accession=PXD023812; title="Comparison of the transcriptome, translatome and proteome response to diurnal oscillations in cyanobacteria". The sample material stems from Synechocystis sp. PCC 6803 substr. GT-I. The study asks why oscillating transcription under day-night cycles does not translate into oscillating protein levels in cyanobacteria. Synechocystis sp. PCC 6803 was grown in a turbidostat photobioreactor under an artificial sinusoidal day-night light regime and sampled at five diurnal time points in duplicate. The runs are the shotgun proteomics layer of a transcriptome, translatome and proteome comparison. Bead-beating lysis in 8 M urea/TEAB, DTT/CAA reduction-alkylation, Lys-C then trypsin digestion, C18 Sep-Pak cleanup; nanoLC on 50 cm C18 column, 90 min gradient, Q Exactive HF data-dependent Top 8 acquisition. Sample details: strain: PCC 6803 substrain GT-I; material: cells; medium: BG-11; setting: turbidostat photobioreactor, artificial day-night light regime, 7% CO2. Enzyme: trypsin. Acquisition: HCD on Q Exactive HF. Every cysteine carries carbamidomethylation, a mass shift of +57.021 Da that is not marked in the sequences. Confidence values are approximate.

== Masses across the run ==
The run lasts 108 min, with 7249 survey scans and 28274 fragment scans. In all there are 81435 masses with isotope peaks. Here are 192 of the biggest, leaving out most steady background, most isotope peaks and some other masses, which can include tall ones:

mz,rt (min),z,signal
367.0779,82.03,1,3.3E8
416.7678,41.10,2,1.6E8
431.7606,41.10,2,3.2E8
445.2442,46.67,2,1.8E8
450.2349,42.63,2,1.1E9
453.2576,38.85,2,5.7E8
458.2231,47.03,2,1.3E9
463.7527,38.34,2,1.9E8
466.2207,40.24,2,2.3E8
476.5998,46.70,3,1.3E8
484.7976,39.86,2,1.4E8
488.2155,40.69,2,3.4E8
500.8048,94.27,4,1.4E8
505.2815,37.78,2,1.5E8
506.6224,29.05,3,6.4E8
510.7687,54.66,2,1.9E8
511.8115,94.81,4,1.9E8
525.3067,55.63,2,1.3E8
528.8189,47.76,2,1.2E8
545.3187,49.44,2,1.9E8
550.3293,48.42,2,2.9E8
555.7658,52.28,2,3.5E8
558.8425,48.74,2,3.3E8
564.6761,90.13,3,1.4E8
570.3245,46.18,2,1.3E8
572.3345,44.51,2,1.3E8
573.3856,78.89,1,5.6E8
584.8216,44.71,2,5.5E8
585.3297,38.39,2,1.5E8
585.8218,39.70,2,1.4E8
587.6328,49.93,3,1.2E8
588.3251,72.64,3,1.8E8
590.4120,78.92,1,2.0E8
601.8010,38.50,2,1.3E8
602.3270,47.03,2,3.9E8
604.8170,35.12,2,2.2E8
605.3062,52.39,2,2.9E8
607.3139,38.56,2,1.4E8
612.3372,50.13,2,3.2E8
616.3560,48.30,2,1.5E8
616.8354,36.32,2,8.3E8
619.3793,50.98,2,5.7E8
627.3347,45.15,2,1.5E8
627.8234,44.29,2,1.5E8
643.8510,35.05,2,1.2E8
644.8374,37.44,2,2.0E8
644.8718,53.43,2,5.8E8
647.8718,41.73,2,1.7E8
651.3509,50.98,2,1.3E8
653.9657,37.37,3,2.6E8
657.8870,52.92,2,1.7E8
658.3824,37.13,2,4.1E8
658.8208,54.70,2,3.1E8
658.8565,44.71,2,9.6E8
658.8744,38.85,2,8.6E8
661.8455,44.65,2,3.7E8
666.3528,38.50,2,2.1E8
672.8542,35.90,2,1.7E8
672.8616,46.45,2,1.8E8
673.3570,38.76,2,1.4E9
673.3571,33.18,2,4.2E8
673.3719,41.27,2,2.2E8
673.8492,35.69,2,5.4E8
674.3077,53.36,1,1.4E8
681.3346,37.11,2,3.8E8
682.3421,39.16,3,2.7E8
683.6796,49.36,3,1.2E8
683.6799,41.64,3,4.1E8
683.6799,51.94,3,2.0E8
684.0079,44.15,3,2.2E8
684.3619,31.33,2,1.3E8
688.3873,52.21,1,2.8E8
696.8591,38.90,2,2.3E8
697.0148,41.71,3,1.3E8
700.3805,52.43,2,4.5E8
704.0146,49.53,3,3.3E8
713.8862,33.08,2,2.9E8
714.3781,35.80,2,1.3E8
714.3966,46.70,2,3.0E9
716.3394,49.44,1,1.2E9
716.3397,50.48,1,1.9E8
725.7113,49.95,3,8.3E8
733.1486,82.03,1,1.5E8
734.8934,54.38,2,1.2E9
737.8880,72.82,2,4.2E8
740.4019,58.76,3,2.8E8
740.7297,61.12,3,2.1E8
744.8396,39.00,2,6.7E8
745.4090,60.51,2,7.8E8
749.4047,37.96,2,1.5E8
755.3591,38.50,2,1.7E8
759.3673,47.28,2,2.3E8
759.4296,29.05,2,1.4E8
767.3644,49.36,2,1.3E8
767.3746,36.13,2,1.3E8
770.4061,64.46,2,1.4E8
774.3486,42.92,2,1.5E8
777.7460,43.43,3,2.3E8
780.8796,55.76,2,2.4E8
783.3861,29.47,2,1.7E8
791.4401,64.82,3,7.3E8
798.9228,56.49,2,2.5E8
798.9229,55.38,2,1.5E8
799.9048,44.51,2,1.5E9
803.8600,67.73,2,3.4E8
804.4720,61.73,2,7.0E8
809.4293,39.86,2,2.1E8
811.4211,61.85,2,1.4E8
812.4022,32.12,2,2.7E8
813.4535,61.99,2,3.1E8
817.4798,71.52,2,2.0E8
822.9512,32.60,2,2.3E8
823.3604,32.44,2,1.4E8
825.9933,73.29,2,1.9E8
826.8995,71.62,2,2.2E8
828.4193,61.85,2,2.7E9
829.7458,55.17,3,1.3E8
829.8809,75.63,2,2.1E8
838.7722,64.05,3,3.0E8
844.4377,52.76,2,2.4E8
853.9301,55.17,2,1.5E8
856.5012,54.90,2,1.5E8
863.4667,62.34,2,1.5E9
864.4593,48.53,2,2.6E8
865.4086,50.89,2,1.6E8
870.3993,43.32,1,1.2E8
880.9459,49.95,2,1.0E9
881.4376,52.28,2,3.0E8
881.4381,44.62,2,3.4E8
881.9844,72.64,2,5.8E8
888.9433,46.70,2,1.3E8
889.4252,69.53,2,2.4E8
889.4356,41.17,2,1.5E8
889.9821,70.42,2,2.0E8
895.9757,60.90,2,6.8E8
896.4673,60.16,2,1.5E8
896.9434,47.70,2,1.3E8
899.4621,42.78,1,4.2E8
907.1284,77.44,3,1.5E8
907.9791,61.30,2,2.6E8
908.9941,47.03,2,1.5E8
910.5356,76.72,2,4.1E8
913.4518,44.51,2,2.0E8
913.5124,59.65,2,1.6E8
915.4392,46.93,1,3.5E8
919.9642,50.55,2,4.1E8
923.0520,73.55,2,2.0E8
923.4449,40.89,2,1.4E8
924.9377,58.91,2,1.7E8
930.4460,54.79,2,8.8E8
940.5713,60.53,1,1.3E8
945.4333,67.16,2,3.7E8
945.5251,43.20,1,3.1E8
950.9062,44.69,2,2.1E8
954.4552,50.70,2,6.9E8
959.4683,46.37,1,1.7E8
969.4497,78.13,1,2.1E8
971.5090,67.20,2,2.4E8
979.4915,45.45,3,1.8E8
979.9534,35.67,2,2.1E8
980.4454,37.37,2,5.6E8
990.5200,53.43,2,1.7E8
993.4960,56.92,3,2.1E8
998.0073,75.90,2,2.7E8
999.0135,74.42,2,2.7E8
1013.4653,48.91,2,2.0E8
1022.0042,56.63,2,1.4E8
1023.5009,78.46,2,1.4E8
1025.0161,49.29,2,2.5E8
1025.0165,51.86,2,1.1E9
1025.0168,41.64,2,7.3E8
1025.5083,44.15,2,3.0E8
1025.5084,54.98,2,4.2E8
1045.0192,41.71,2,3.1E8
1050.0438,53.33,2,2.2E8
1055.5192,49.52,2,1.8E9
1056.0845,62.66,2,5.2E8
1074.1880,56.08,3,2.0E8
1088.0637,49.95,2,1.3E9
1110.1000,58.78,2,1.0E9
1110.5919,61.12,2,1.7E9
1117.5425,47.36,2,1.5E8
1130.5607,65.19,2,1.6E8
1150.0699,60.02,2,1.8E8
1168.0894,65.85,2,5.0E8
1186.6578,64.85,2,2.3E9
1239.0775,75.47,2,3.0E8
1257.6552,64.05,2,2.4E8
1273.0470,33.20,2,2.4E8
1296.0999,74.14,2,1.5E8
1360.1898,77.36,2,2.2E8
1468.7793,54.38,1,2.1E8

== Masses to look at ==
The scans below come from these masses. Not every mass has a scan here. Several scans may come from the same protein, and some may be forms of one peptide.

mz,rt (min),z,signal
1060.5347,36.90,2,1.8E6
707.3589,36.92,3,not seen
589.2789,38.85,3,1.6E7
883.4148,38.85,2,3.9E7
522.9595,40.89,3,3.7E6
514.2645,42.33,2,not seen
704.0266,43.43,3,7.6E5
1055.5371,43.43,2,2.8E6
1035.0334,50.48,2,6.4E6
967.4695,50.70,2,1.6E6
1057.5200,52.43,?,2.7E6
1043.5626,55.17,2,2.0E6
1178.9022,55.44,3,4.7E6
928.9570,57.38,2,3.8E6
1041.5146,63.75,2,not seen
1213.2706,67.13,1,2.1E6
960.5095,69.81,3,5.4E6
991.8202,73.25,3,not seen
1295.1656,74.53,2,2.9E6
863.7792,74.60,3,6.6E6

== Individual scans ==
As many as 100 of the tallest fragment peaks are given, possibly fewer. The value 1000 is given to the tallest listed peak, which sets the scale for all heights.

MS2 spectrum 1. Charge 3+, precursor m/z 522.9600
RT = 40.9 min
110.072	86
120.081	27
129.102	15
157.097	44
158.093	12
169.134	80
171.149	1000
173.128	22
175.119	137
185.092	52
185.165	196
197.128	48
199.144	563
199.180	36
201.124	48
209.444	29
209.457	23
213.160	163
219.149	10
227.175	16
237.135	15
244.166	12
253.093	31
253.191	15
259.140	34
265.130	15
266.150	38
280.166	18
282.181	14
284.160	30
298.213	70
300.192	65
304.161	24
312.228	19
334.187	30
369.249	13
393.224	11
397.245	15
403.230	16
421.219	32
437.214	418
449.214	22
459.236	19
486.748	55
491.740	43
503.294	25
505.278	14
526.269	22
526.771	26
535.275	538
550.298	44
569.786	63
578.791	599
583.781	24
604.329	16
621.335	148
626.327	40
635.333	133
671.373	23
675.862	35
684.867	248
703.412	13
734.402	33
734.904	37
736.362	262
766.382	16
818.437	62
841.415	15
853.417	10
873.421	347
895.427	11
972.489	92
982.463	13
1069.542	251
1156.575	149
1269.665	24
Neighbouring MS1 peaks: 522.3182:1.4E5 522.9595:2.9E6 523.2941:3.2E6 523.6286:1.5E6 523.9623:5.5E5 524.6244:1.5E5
Match: VVVLSPVHDAFVER
Confidence: firm
Peaks accounted for: 110.072 (immonium H), 120.081 (immonium F), 157.097 (int. SP-CO), 158.093 (y1-NH3), 169.134 (int. PV-CO), 171.149 (a2), 173.128 (int. LS-CO), 175.119 (y1), 185.092 (int. SP), 185.165 (int. VL-CO), 197.128 (int. PV), 199.144 (b2), 201.124 (int. LS), 213.160 (int. VL), 237.135 (int. VH), 253.093 (int. HD), 266.150 (int. SPV-H2O), 282.181 (int. VLS-H2O), 284.160 (int. SPV), 298.213 (b3), 300.192 (int. VLS), 304.161 (y2), 312.228 (int. VVL), 334.187 (int. PVH), 397.245 (int. VLSP), 403.230 (y3), 421.219 (int. SPVH), 437.214 (y7(2+)), 449.214 (int. PVHD), 486.748 (y8(2+)), 526.269 (y9-H2O(2+)), 526.771 (y9-H2O(2+)+i), 535.275 (y9(2+)), 550.298 (y4), 569.786 (y10-H2O(2+)), 578.791 (y10(2+)), 621.335 (y5), 626.327 (y11-H2O(2+)), 635.333 (y11(2+)), 675.862 (y12-H2O(2+)), 684.867 (y12(2+)), 734.402 (y13(2+)), 734.904 (y13(2+)+i), 736.362 (y6), 873.421 (y7), 972.489 (y8), 1069.542 (y9), 1156.575 (y10), 1269.665 (y11)

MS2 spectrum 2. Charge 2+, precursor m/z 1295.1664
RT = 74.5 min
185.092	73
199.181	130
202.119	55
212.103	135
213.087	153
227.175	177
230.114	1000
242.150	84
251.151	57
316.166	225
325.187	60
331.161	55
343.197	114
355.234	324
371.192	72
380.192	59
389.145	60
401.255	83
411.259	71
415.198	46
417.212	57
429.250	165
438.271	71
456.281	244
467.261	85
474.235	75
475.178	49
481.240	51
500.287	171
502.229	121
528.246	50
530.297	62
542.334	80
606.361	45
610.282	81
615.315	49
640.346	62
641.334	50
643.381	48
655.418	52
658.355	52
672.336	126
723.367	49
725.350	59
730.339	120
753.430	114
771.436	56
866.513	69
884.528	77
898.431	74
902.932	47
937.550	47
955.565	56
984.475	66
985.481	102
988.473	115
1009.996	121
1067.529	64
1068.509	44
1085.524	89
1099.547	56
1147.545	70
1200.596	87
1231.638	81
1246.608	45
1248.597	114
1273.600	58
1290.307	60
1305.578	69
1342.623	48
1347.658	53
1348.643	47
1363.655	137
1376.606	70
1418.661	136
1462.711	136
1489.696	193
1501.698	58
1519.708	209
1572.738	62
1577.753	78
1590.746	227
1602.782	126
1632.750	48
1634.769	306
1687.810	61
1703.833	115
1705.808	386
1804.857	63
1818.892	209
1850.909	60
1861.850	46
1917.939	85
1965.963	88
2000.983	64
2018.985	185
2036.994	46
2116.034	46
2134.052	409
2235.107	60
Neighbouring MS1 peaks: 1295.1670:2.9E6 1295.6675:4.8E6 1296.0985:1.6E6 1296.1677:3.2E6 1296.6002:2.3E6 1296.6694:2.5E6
Match: ILQTPAFLAGDVYTNFIEEHLTP
Confidence: firm
Peaks accounted for: 199.181 (a2), 227.175 (b2), 242.150 (int. LAG), 316.166 (int. PAF), 325.187 (int. LQT-H2O), 343.197 (int. LQT), 355.234 (b3), 380.192 (int. EHL), 417.212 (int. TPAF), 429.250 (int. PAFL), 438.271 (b4-H2O), 456.281 (b4), 467.261 (y4), 481.240 (int. EHLT), 500.287 (int. PAFLA), 606.361 (b6-H2O), 725.350 (y6), 753.430 (b7-H2O), 771.436 (b7), 866.513 (b8-H2O), 884.528 (b8), 937.550 (b9-H2O), 955.565 (b9), 1009.996 (y18-H2O(2+)), 1067.529 (y19(2+)), 1099.547 (y9), 1200.596 (y10), 1363.655 (y11), 1462.711 (y12), 1577.753 (y13), 1634.769 (y14), 1687.810 (y15-H2O), 1705.808 (y15), 1818.892 (y16), 1965.963 (y17), 2018.985 (y18-H2O), 2036.994 (y18), 2116.034 (y19-H2O), 2134.052 (y19), 2235.107 (y20)

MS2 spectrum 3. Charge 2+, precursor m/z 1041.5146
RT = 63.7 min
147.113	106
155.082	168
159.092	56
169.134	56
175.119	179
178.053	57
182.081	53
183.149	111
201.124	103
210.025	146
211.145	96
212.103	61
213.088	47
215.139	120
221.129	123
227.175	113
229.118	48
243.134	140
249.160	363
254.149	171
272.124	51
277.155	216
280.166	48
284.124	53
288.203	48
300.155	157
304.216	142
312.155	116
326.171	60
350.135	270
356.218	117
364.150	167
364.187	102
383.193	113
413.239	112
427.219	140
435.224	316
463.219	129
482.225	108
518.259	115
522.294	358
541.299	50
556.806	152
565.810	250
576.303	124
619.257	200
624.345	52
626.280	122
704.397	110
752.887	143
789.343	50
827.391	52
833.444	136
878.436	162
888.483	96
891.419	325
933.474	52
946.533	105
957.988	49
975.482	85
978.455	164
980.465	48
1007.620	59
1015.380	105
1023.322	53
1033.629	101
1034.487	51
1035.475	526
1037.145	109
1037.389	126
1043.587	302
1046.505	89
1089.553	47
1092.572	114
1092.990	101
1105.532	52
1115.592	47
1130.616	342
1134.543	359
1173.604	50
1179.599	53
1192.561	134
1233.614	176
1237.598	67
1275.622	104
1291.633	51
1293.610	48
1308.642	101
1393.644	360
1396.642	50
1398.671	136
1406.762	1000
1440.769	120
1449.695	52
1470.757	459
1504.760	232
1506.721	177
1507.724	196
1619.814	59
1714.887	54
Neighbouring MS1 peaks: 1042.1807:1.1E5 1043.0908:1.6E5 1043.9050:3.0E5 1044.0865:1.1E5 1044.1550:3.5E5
Match: YADLLLCVVGSPFENQEK
Confidence: firm
Peaks accounted for: 147.113 (y1), 300.155 (int. ADL), 350.135 (b3), 413.239 (int. ADLL), 435.224 (a4), 463.219 (b4), 518.259 (y4), 576.303 (b5), 891.419 (y7), 978.455 (y8), 1035.475 (y9), 1134.543 (y10), 1173.604 (b11-H2O), 1233.614 (y11), 1393.644 (y12), 1506.721 (y13), 1507.724 (y13+i), 1619.814 (y14), 1714.887 (y15-H2O)

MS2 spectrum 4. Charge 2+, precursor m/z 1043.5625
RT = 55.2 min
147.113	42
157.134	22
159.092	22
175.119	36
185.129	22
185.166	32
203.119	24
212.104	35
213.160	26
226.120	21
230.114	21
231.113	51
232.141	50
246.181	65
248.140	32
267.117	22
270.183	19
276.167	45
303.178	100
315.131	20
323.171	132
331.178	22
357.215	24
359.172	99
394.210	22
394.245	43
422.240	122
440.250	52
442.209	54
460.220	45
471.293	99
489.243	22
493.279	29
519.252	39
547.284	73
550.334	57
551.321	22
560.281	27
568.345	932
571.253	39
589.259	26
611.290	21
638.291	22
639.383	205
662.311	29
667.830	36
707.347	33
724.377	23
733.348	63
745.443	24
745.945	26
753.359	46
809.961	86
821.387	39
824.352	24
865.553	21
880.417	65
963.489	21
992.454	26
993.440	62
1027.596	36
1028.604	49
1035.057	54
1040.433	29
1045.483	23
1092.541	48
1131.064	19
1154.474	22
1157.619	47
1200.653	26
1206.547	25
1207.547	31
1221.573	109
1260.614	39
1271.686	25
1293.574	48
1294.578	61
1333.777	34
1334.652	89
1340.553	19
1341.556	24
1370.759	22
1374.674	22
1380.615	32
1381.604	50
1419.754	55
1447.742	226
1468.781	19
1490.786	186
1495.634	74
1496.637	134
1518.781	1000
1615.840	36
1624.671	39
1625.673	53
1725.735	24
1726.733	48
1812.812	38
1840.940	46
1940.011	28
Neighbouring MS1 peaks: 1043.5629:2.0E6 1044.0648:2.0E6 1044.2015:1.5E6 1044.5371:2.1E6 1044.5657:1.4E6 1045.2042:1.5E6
Match: (pyro)-QNLEERPIEELIAPPQVK
Confidence: firm
Peaks accounted for: 147.113 (y1), 157.134 (int. IA-CO), 185.129 (int. IA), 226.120 (int. PQ), 246.181 (y2), 323.171 (int. PPQ), 357.215 (y3-NH3), 394.210 (int. APPQ), 422.240 (int. PPQV), 471.293 (y4), 551.321 (y5-NH3), 568.345 (y5), 611.290 (b10(2+)), 639.383 (y6), 667.830 (b11(2+)), 724.377 (b12(2+)), 745.443 (y13(2+)), 745.945 (y13(2+)+i), 753.359 (b6), 809.961 (y14(2+)), 865.553 (y8), 963.489 (b8), 1035.057 (p-NH3(2+)), 1092.541 (b9), 1221.573 (b10), 1333.777 (y12), 1334.652 (b11), 1419.754 (a12), 1447.742 (b12), 1490.786 (a13), 1518.781 (b13), 1615.840 (b14), 1840.940 (b16), 1940.011 (b17)

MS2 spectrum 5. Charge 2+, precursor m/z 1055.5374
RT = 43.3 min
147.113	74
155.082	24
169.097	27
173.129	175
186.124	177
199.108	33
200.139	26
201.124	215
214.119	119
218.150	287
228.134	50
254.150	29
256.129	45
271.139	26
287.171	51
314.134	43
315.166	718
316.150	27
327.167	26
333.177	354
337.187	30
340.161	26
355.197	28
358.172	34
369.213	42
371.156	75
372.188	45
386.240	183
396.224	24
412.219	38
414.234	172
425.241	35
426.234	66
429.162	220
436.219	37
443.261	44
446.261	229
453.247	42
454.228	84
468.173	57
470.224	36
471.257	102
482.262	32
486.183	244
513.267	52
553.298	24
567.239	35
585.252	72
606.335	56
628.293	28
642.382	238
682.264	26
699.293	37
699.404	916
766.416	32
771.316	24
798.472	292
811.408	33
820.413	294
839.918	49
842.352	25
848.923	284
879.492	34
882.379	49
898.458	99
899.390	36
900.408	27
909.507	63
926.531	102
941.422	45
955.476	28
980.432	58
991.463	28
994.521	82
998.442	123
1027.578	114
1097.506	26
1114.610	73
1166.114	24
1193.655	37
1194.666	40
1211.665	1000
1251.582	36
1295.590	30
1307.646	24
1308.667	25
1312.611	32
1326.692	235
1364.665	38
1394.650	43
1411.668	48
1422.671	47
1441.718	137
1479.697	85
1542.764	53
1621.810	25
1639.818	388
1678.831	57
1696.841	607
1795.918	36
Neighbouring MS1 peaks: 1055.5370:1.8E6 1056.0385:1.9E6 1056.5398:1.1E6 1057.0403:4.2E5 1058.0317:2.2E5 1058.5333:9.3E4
Match: SLNVGPTDDPSTQVGPVIDAK
Confidence: firm
Peaks accounted for: 147.113 (y1), 155.082 (int. GP), 173.129 (a2), 186.124 (int. NV-CO), 199.108 (int. PT), 200.139 (y2-H2O), 201.124 (b2), 214.119 (int. NV), 218.150 (y2), 228.134 (int. LN), 254.150 (int. VGP), 256.129 (int. GPT), 271.139 (int. NVG), 287.171 (a3), 314.134 (int. PTD), 315.166 (b3), 316.150 (y3-NH3), 333.177 (y3), 355.197 (int. VGPT), 371.156 (int. GPTD), 386.240 (a4), 396.224 (b4-H2O), 414.234 (b4), 425.241 (int. PVID), 429.162 (int. PTDD), 443.261 (a5), 446.261 (y4), 453.247 (b5-H2O), 454.228 (b5-NH3), 471.257 (b5), 513.267 (int. PSTQV), 606.335 (y12(2+)), 642.382 (y6), 699.404 (y7), 798.472 (y8), 811.408 (y16-H2O(2+)), 820.413 (y16(2+)), 839.918 (y17-H2O(2+)), 848.923 (y17(2+)), 882.379 (b9-NH3), 898.458 (y18(2+)), 909.507 (y9-NH3), 926.531 (y9), 955.476 (y19(2+)), 1027.578 (y10), 1114.610 (y11), 1193.655 (y12-H2O), 1194.666 (y12-H2O+i), 1211.665 (y12), 1312.611 (b13), 1326.692 (y13), 1394.650 (b14-NH3), 1411.668 (b14), 1441.718 (y14), 1542.764 (y15), 1621.810 (y16-H2O), 1639.818 (y16), 1678.831 (y17-H2O), 1696.841 (y17), 1795.918 (y18)

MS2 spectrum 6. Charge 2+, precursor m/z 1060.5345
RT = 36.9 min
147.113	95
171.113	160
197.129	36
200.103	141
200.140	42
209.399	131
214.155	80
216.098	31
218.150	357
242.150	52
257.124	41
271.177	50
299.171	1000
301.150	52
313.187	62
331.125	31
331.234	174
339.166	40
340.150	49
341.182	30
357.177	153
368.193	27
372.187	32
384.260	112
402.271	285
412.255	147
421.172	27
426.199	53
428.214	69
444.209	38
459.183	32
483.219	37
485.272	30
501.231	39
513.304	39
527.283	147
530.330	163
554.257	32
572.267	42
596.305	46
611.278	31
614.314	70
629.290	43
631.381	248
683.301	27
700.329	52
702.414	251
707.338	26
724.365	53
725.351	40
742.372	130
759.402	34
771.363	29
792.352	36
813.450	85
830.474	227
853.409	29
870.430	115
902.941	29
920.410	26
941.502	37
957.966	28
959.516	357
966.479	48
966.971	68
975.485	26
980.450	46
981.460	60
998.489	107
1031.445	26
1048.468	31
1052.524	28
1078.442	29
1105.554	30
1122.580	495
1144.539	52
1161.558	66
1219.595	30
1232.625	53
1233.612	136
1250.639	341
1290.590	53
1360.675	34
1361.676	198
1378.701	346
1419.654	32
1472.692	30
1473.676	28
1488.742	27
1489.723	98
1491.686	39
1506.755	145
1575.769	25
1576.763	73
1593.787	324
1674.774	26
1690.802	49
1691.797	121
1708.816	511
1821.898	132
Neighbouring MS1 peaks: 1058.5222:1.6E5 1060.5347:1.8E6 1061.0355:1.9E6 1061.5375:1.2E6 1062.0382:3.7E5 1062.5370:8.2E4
Match: VAQIDSQQQYEQATQAIAK
Confidence: firm
Peaks accounted for: 147.113 (y1), 171.113 (b2), 200.103 (int. AQ), 200.140 (y2-H2O), 214.155 (int. QI-CO), 216.098 (int. SQ), 218.150 (y2), 242.150 (int. QI), 257.124 (int. QQ), 271.177 (a3), 299.171 (b3), 301.150 (int. QAT), 313.187 (int. AQI), 331.125 (int. DSQ), 331.234 (y3), 357.177 (int. QID), 372.187 (int. ATQA), 384.260 (y4-H2O), 402.271 (y4), 412.255 (b4), 421.172 (int. QYE), 428.214 (int. AQID), 444.209 (int. QIDS), 459.183 (int. DSQQ), 513.304 (y5-NH3), 527.283 (b5), 530.330 (y5), 596.305 (b6-H2O), 614.314 (b6), 631.381 (y6), 702.414 (y7), 724.365 (b7-H2O), 725.351 (b7-NH3), 742.372 (b7), 813.450 (y8-NH3), 830.474 (y8), 853.409 (b8-NH3), 870.430 (b8), 902.941 (y16-NH3(2+)), 941.502 (y9-H2O), 959.516 (y9), 966.479 (y17-H2O(2+)), 966.971 (y17-NH3(2+)), 975.485 (y17(2+)), 981.460 (b9-NH3), 998.489 (b9), 1105.554 (y10-NH3), 1122.580 (y10), 1161.558 (b10), 1232.625 (y11-H2O), 1233.612 (y11-NH3), 1250.639 (y11), 1290.590 (b11), 1360.675 (y12-H2O), 1361.676 (y12-NH3), 1378.701 (y12), 1488.742 (y13-H2O), 1489.723 (y13-NH3), 1506.755 (y13), 1575.769 (y14-H2O), 1576.763 (y14-NH3), 1593.787 (y14), 1690.802 (y15-H2O), 1691.797 (y15-NH3), 1708.816 (y15), 1821.898 (y16)

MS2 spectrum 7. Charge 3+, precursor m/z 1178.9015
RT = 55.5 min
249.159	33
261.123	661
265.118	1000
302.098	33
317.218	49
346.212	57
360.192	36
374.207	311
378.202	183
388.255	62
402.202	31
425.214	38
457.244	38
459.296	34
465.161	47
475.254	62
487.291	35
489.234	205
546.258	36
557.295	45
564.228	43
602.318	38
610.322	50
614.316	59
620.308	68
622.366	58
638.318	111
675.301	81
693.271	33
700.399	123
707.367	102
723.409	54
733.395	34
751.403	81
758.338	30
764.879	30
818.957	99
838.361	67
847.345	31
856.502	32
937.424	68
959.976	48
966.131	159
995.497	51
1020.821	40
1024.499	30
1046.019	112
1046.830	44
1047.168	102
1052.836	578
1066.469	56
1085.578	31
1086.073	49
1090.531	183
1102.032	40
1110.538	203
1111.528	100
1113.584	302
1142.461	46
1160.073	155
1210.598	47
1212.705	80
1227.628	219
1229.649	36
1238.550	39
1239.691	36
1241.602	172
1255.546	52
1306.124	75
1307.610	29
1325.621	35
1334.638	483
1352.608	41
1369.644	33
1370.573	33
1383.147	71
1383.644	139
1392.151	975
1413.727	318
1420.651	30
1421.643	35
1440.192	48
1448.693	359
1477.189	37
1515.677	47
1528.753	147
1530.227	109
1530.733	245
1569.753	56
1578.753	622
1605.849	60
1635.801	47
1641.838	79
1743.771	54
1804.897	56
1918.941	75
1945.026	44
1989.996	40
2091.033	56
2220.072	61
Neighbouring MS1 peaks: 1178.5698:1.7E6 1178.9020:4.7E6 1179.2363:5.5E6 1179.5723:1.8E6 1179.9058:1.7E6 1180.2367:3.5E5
Match: TYLPYIN(deam)GEYVETANYIDSVNPCRPSQAIGK as its M+1 isotope
Confidence: good
Peaks accounted for: 261.123 (int. PY), 265.118 (b2), 302.098 (int. N(deam)GE), 317.218 (y3), 360.192 (b3-H2O), 374.207 (int. YLP), 378.202 (b3), 388.255 (y4), 457.244 (b4-H2O), 465.161 (int. N(deam)GEY), 475.254 (b4), 487.291 (int. LPYI), 489.234 (int. PYIN(deam)), 546.258 (int. PYIN(deam)G), 557.295 (y10(2+)), 610.322 (a5), 614.316 (y11(2+)), 620.308 (b5-H2O), 638.318 (b5), 675.301 (int. PYIN(deam)GE), 700.399 (y7), 707.367 (y13(2+)), 723.409 (a6), 733.395 (b6-H2O), 751.403 (b6), 764.879 (y14(2+)), 856.502 (y8), 959.976 (y17(2+)), 995.497 (y18(2+)), 1046.019 (y19(2+)), 1052.836 (y28(3+)), 1090.531 (y29(3+)), 1102.032 (y20-NH3(2+)), 1110.538 (y20(2+)), 1113.584 (y10), 1160.073 (y21(2+)), 1210.598 (y11-NH3), 1227.628 (y11), 1241.602 (y22(2+)), 1306.124 (y23(2+)), 1325.621 (y24-H2O(2+)), 1334.638 (y24(2+)), 1383.147 (y25-H2O(2+)), 1383.644 (y25-NH3(2+)), 1392.151 (y25(2+)), 1413.727 (y13), 1440.192 (y26-NH3(2+)), 1448.693 (y26(2+)), 1528.753 (y14), 1530.227 (y27(2+)), 1530.733 (y27(2+)+i), 1569.753 (y28-H2O(2+)), 1578.753 (y28(2+)), 1641.838 (y15), 1804.897 (y16), 1918.941 (y17), 1989.996 (y18), 2091.033 (y19), 2220.072 (y20)

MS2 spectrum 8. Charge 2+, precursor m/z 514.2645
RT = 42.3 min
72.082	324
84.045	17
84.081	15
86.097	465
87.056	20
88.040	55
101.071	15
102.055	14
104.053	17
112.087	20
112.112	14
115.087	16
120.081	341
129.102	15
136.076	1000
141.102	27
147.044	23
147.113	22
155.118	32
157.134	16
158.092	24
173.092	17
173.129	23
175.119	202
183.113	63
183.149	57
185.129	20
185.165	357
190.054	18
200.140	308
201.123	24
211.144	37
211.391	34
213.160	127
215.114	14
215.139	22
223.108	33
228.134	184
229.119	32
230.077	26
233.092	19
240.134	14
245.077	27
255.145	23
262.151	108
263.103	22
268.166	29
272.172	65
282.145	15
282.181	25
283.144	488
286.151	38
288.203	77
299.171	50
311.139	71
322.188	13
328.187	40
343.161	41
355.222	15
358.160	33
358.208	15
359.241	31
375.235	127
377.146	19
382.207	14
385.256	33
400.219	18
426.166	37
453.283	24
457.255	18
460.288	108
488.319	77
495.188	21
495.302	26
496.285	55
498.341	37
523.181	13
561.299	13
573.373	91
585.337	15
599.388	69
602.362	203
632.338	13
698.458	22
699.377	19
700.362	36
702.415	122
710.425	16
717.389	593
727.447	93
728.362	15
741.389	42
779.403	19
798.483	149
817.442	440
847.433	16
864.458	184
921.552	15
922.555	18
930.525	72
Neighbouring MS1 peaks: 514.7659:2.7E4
Match: YFDNLISR
Confidence: firm
Peaks accounted for: 86.097 (immonium L/I), 87.056 (immonium N), 88.040 (immonium D), 112.087 (immonium R-NH3), 120.081 (immonium F), 136.076 (immonium Y), 158.092 (y1-NH3), 173.129 (int. IS-CO), 175.119 (y1), 183.113 (int. IS-H2O), 200.140 (int. NL-CO), 201.123 (int. IS), 228.134 (int. NL), 230.077 (int. DN), 262.151 (y2), 263.103 (int. FD), 283.144 (a2), 311.139 (b2), 343.161 (int. DNL), 358.208 (y3-NH3), 375.235 (y3), 377.146 (int. FDN), 426.166 (b3), 488.319 (y4), 523.181 (b4-NH3), 585.337 (y5-NH3), 602.362 (y5), 699.377 (y6-H2O), 700.362 (y6-NH3), 717.389 (y6), 847.433 (y7-NH3), 864.458 (y7)

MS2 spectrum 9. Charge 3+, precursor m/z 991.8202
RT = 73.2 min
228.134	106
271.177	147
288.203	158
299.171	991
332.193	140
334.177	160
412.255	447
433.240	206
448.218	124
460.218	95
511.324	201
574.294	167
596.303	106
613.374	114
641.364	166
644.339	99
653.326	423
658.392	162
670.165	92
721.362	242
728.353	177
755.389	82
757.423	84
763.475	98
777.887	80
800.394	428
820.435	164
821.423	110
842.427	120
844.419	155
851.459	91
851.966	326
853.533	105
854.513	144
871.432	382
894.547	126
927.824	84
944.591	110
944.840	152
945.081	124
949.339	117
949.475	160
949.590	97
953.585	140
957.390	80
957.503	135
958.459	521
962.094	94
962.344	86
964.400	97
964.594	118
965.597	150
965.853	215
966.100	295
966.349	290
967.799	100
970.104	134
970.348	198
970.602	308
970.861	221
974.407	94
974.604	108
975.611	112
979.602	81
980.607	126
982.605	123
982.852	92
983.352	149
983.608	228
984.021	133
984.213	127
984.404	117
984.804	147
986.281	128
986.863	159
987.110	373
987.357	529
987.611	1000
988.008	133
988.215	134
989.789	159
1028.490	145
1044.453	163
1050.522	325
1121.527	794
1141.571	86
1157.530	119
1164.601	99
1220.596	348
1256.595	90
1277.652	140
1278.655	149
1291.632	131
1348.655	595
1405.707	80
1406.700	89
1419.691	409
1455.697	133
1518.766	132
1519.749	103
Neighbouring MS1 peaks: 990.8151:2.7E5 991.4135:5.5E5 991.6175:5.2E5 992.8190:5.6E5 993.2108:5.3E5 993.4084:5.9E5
Match: NAIIVDESADLDQAVAGAVYSAFGYTGQK
Confidence: firm
Peaks accounted for: 228.134 (int. VAG), 271.177 (a3), 299.171 (b3), 332.193 (y3), 334.177 (int. AVY), 412.255 (b4), 433.240 (y4), 511.324 (b5), 596.303 (y5), 653.326 (y6), 755.389 (b7), 800.394 (y7), 842.427 (b8), 871.432 (y8), 958.459 (y9), 1028.490 (b10), 1121.527 (y10), 1141.571 (b11), 1220.596 (y11), 1256.595 (b12), 1291.632 (y12), 1348.655 (y13), 1419.691 (y14), 1455.697 (b14), 1518.766 (y15)

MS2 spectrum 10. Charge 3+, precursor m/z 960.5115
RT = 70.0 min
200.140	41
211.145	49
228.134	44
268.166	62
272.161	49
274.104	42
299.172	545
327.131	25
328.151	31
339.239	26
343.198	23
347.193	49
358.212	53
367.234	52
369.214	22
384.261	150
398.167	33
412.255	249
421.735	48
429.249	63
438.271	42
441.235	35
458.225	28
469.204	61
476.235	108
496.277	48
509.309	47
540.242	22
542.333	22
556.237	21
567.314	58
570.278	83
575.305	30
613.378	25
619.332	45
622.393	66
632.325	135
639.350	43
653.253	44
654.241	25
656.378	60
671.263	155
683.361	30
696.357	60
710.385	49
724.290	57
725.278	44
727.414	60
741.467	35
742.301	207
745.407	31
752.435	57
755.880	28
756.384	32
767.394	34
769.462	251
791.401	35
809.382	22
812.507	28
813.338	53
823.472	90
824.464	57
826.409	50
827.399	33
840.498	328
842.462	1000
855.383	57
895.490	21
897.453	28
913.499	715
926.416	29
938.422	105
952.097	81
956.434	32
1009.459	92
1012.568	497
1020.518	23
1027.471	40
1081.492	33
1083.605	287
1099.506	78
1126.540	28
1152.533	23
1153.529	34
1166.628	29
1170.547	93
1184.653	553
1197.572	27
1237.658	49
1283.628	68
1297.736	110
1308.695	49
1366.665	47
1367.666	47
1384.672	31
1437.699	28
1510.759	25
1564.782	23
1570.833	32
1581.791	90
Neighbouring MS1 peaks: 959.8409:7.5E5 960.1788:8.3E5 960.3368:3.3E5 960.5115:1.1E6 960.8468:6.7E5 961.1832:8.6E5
Match: no confident match

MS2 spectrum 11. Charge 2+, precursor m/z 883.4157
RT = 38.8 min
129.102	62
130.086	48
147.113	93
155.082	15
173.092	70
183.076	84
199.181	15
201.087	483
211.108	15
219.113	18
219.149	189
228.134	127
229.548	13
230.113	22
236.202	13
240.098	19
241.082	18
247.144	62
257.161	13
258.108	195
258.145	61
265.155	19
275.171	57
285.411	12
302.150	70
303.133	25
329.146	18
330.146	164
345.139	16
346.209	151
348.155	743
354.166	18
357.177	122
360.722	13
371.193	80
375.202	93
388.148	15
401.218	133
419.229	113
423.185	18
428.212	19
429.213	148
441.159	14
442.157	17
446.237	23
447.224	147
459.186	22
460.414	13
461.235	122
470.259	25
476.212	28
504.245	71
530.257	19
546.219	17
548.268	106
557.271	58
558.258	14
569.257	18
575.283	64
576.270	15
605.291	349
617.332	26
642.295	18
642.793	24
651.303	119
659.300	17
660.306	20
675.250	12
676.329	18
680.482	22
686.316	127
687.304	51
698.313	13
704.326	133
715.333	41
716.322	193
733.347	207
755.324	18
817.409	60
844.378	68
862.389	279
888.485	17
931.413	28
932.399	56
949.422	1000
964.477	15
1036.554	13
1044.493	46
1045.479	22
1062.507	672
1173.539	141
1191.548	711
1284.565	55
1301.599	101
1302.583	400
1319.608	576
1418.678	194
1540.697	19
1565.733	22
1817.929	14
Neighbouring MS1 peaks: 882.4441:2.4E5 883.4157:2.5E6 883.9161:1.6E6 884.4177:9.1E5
Match: EAFVQELSEQGSDAQK
Confidence: firm
Peaks accounted for: 129.102 (y1-H2O), 130.086 (y1-NH3), 147.113 (y1), 173.092 (a2), 183.076 (b2-H2O), 201.087 (b2), 219.113 (int. AF), 219.149 (int. FV-CO), 228.134 (int. VQ), 230.113 (int. QE-CO), 240.098 (int. QE-H2O), 247.144 (int. FV), 257.161 (y2-H2O), 258.108 (int. QE), 258.145 (y2-NH3), 275.171 (y2), 330.146 (b3-H2O), 345.139 (int. SEQ), 346.209 (y3), 348.155 (b3), 357.177 (int. VQE), 371.193 (int. QEL), 375.202 (int. FVQ), 388.148 (int. QGSD), 419.229 (a4), 423.185 (y8-NH3(2+)), 429.213 (b4-H2O), 446.237 (int. AFVQ), 447.224 (b4), 461.235 (y4), 470.259 (int. VQEL), 504.245 (int. FVQE), 530.257 (y5-H2O), 548.268 (y5), 557.271 (b5-H2O), 558.258 (b5-NH3), 575.283 (b5), 605.291 (y6), 651.303 (y12-H2O(2+)), 660.306 (y12(2+)), 676.329 (a6), 686.316 (b6-H2O), 687.304 (b6-NH3), 704.326 (b6), 715.333 (y7-H2O), 716.322 (y7-NH3), 733.347 (y7), 817.409 (b7), 844.378 (y8-H2O), 862.389 (y8), 931.413 (y9-H2O), 932.399 (y9-NH3), 949.422 (y9), 1044.493 (y10-H2O), 1045.479 (y10-NH3), 1062.507 (y10), 1173.539 (y11-H2O), 1191.548 (y11), 1301.599 (y12-H2O), 1302.583 (y12-NH3), 1319.608 (y12), 1418.678 (y13), 1565.733 (y14)

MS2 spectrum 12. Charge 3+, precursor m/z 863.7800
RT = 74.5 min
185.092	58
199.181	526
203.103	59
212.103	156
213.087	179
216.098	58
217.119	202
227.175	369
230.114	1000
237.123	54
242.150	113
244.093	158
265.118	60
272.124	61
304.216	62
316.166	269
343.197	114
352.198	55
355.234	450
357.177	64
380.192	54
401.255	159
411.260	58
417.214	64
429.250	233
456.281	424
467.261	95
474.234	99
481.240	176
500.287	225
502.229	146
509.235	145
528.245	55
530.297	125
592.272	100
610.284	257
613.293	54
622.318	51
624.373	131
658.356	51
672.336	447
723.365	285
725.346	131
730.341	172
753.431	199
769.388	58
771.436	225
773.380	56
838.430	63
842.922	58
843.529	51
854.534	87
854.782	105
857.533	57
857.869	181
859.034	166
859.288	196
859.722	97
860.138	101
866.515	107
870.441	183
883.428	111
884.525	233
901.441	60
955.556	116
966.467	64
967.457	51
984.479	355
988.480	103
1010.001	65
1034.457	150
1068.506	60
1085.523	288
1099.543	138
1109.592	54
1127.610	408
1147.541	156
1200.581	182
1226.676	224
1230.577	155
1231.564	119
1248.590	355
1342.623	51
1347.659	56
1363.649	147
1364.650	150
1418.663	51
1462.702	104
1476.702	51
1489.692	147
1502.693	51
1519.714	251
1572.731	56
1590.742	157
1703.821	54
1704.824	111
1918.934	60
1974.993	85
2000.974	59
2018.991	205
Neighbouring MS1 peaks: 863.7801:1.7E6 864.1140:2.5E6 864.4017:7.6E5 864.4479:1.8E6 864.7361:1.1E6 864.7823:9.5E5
Same neutral mass as scan 2, in a different charge state and at about the same time. Shared peaks include scan 2's b7, b8, b9, y4, y6, y9, y10 and y11.
Match: ILQTPAFLAGDVYTNFIEEHLTP
Confidence: firm
Peaks accounted for: 199.181 (a2), 217.119 (y2), 227.175 (b2), 242.150 (int. LAG), 244.093 (int. AGD), 272.124 (int. GDV), 316.166 (int. PAF), 343.197 (int. LQT), 352.198 (int. HLT), 355.234 (b3), 357.177 (int. LAGD), 380.192 (int. EHL), 417.214 (int. TPAF), 429.250 (int. PAFL), 456.281 (b4), 467.261 (y4), 481.240 (int. EHLT), 500.287 (int. PAFLA), 509.235 (int. IEEH), 624.373 (b6), 725.346 (y6), 753.431 (b7-H2O), 771.436 (b7), 838.430 (y7), 866.515 (b8-H2O), 884.525 (b8), 901.441 (y16-NH3(2+)), 955.556 (b9), 1010.001 (y18-H2O(2+)), 1099.543 (y9), 1109.592 (b11-H2O), 1127.610 (b11), 1200.581 (y10), 1226.676 (b12), 1363.649 (y11), 1364.650 (y11+i), 2018.991 (y18-H2O)

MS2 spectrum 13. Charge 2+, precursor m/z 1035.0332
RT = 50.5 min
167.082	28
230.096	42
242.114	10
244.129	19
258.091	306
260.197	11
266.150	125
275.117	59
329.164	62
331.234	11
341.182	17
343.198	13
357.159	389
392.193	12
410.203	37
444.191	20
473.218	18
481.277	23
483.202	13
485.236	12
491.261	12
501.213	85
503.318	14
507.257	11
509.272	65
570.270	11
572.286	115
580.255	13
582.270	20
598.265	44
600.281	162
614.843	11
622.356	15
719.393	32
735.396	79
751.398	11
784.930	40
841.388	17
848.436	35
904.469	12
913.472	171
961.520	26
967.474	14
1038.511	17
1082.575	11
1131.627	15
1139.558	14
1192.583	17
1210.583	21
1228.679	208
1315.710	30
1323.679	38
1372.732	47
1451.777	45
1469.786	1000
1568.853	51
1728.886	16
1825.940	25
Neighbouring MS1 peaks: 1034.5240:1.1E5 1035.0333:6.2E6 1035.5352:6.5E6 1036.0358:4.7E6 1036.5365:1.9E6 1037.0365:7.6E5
Match: SGVPCVPGSPGLIESEATALK
Confidence: firm
Peaks accounted for: 230.096 (int. PC-CO), 242.114 (int. PGS), 244.129 (b3), 258.091 (int. PC), 260.197 (y2), 331.234 (y3), 341.182 (b4), 357.159 (int. VPC), 473.218 (a5), 483.202 (b5-H2O), 501.213 (b5), 503.318 (y5), 509.272 (int. PGSPGL), 572.286 (a6), 582.270 (b6-H2O), 598.265 (int. PCVPGS), 600.281 (b6), 614.843 (y12(2+)), 719.393 (y7), 735.396 (y15(2+)), 784.930 (y16(2+)), 841.388 (b9), 848.436 (y8), 904.469 (y18-H2O(2+)), 913.472 (y18(2+)), 961.520 (y9), 1131.627 (y11), 1228.679 (y12), 1315.710 (y13), 1372.732 (y14), 1451.777 (y15-H2O), 1469.786 (y15), 1568.853 (y16), 1728.886 (y17), 1825.940 (y18)

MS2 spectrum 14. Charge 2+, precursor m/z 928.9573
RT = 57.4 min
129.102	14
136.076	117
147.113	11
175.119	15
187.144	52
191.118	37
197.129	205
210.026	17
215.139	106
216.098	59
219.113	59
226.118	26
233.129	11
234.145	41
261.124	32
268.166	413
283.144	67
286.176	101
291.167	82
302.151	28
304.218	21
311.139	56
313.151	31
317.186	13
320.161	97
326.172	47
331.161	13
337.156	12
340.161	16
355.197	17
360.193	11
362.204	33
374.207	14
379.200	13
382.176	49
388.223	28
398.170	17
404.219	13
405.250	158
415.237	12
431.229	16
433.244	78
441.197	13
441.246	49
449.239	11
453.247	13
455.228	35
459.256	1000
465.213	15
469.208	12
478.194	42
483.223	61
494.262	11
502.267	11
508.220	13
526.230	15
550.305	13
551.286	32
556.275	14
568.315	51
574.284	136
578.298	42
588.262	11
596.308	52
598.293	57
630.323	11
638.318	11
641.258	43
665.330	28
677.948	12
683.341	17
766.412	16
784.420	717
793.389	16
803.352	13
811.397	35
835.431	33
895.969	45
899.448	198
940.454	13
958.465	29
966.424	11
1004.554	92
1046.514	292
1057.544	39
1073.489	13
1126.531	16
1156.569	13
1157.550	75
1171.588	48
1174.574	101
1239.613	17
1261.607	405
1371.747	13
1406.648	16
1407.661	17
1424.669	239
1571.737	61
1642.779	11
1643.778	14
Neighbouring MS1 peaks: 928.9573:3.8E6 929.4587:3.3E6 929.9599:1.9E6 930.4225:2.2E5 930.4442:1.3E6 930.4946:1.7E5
Match: LTAFYSQFDPLDPAGSK
Confidence: firm
Peaks accounted for: 129.102 (y1-H2O), 136.076 (immonium Y), 147.113 (y1), 187.144 (a2), 191.118 (int. AF-CO), 197.129 (b2-H2O), 215.139 (b2), 216.098 (int. SQ), 219.113 (int. AF), 226.118 (int. PAG), 234.145 (y2), 268.166 (b3-H2O), 283.144 (int. FY-CO), 286.176 (b3), 291.167 (y3), 302.151 (int. TAF-H2O), 311.139 (int. FY), 313.151 (int. PAGS), 320.161 (int. TAF), 326.172 (int. DPL), 362.204 (y4), 382.176 (int. AFY), 398.170 (int. FYS), 405.250 (a4), 415.237 (b4-H2O), 433.244 (b4), 441.197 (int. DPLD), 441.246 (y5-H2O), 459.256 (y5), 469.208 (int. AFYS), 478.194 (int. SQFD), 483.223 (int. TAFY), 494.262 (int. PLDPA), 526.230 (int. FYSQ), 551.286 (int. PLDPAG), 556.275 (y6-H2O), 568.315 (a5), 574.284 (y6), 578.298 (b5-H2O), 596.308 (b5), 665.330 (b6-H2O), 683.341 (b6), 766.412 (y8-H2O), 784.420 (y8), 793.389 (b7-H2O), 811.397 (b7), 899.448 (y9), 940.454 (b8-H2O), 958.465 (b8), 1046.514 (y10), 1073.489 (b9), 1156.569 (y11-H2O), 1157.550 (y11-NH3), 1174.574 (y11), 1261.607 (y12), 1406.648 (y13-H2O), 1407.661 (y13-H2O+i), 1424.669 (y13), 1571.737 (y14), 1642.779 (y15), 1643.778 (y15+i)

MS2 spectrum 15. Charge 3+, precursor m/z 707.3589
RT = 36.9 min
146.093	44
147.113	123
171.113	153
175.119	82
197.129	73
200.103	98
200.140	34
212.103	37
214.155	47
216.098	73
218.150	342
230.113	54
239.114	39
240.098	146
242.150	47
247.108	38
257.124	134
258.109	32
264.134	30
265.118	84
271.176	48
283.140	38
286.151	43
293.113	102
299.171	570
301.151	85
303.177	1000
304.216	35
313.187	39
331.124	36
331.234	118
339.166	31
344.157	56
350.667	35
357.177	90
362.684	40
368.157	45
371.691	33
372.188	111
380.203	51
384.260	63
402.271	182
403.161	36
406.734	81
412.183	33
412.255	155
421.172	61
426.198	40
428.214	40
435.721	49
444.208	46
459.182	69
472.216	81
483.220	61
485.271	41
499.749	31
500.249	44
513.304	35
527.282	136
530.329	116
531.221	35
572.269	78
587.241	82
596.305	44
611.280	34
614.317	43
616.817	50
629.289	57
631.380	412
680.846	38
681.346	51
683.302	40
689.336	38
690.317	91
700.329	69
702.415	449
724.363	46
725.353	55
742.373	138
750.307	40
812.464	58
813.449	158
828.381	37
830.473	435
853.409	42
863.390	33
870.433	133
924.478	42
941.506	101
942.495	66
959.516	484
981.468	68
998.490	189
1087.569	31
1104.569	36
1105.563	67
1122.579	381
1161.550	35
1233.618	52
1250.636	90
Same neutral mass as scan 6, in a different charge state and at about the same time. Recurring here: scan 6's y4, y5, y6, y7, y8, y9, y10 and y11.
Match: VAQIDSQQQYEQATQAIAK
Confidence: firm
Peaks accounted for: 147.113 (y1), 171.113 (b2), 200.103 (int. AQ), 200.140 (y2-H2O), 212.103 (int. TQ-H2O), 214.155 (int. QI-CO), 216.098 (int. SQ), 218.150 (y2), 230.113 (int. TQ), 240.098 (int. EQ-H2O), 242.150 (int. QI), 257.124 (int. QQ), 258.109 (int. EQ), 265.118 (int. YE-CO), 271.176 (a3), 283.140 (int. QAT-H2O), 293.113 (int. YE), 299.171 (b3), 301.151 (int. QAT), 313.187 (int. AQI), 331.124 (int. DSQ), 331.234 (y3), 344.157 (int. SQQ), 357.177 (int. QID), 372.188 (int. ATQA), 384.260 (y4-H2O), 402.271 (y4), 403.161 (int. QYE-H2O), 406.734 (y8-H2O(2+)), 412.255 (b4), 421.172 (int. QYE), 428.214 (int. AQID), 444.208 (int. QIDS), 459.182 (int. DSQQ), 472.216 (int. SQQQ), 513.304 (y5-NH3), 527.282 (b5), 530.329 (y5), 596.305 (b6-H2O), 614.317 (b6), 616.817 (y11-H2O(2+)), 631.380 (y6), 680.846 (y12-H2O(2+)), 681.346 (y12-H2O(2+)+i), 702.415 (y7), 724.363 (b7-H2O), 725.353 (b7-NH3), 742.373 (b7), 812.464 (y8-H2O), 813.449 (y8-NH3), 830.473 (y8), 853.409 (b8-NH3), 870.433 (b8), 941.506 (y9-H2O), 942.495 (y9-NH3), 959.516 (y9), 981.468 (b9-NH3), 998.490 (b9), 1104.569 (y10-H2O), 1105.563 (y10-NH3), 1122.579 (y10), 1161.550 (b10), 1233.618 (y11-NH3), 1250.636 (y11)

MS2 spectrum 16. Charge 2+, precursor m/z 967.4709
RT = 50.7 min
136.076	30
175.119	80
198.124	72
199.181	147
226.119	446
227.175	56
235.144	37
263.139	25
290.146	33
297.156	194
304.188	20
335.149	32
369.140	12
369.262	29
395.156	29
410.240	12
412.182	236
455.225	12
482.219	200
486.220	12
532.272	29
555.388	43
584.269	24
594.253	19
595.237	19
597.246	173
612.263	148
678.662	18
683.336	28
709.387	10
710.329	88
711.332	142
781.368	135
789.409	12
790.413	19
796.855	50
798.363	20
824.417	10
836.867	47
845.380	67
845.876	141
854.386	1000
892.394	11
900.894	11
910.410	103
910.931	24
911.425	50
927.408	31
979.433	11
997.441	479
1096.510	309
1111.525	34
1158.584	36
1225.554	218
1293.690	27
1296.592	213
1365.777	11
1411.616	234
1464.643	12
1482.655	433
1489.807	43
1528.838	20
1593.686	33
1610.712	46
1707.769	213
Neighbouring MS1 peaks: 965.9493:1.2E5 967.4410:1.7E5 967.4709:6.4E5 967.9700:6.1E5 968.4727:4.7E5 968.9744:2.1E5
Match: IIPQADAEVSEAIDFCR
Confidence: firm
Peaks accounted for: 175.119 (y1), 198.124 (int. PQ-CO), 199.181 (a2), 226.119 (int. PQ), 227.175 (b2), 297.156 (int. PQA), 335.149 (y2), 410.240 (int. IPQA), 412.182 (int. PQAD), 482.219 (y3), 597.246 (y4), 612.263 (int. PQADAE), 709.387 (b7), 710.329 (y5), 781.368 (y6), 796.855 (y14-H2O(2+)), 845.380 (y15-H2O(2+)), 845.876 (y15-NH3(2+)), 854.386 (y15(2+)), 892.394 (y7-H2O), 910.410 (y7), 910.931 (y16(2+)), 911.425 (y16(2+)+i), 979.433 (y8-H2O), 997.441 (y8), 1096.510 (y9), 1225.554 (y10), 1296.592 (y11), 1411.616 (y12), 1464.643 (y13-H2O), 1482.655 (y13), 1593.686 (y14-NH3), 1610.712 (y14), 1707.769 (y15)

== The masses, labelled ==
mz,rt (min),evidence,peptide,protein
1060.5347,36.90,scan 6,VAQIDSQQQYEQATQAIAK,putA
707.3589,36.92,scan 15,VAQIDSQQQYEQATQAIAK,putA
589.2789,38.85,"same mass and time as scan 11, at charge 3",EAFVQELSEQGSDAQK,por
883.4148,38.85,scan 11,EAFVQELSEQGSDAQK,por
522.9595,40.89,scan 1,VVVLSPVHDAFVER,putA
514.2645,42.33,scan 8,YFDNLISR,rfbU
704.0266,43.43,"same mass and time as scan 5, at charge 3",SLNVGPTDDPSTQVGPVIDAK,putA
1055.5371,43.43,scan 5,SLNVGPTDDPSTQVGPVIDAK,putA
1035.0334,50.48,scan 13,SGVPCVPGSPGLIESEATALK,accC
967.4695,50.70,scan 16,IIPQADAEVSEAIDFCR,putA
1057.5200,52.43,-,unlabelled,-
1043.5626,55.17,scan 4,(pyro)-QNLEERPIEELIAPPQVK,putA
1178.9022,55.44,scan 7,TYLPYIN(deam)GEYVETANYIDSVNPCRPSQAIGK as its M+1 isotope,putA
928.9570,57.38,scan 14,LTAFYSQFDPLDPAGSK,putA
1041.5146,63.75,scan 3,YADLLLCVVGSPFENQEK,rfbU
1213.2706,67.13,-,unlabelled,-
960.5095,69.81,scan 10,unlabelled,-
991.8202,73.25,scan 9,NAIIVDESADLDQAVAGAVYSAFGYTGQK,putA
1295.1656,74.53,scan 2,ILQTPAFLAGDVYTNFIEEHLTP,accC
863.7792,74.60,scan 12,ILQTPAFLAGDVYTNFIEEHLTP,accC

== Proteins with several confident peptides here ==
- Scans 1, 4, 5, 6, 7, 9, 14, 15 and 16: 8 peptides of L-glutamate gamma-semialdehyde dehydrogenase (putA, P74275). These scans cover residues 2-20, 209-225, 442-459, 500-530, 590-606, 754-782, 789-802 and 809-829 of its 990 residues.
- Scans 2, 12 and 13: 2 peptides of Biotin carboxylase (accC, Q55160). These scans cover residues 127-147 and 426-448 of its 448 residues.
- Scans 3 and 8: 2 peptides of Mannosyltransferase B (rfbU, P72900). These scans cover residues 23-30 and 222-239 of its 367 residues.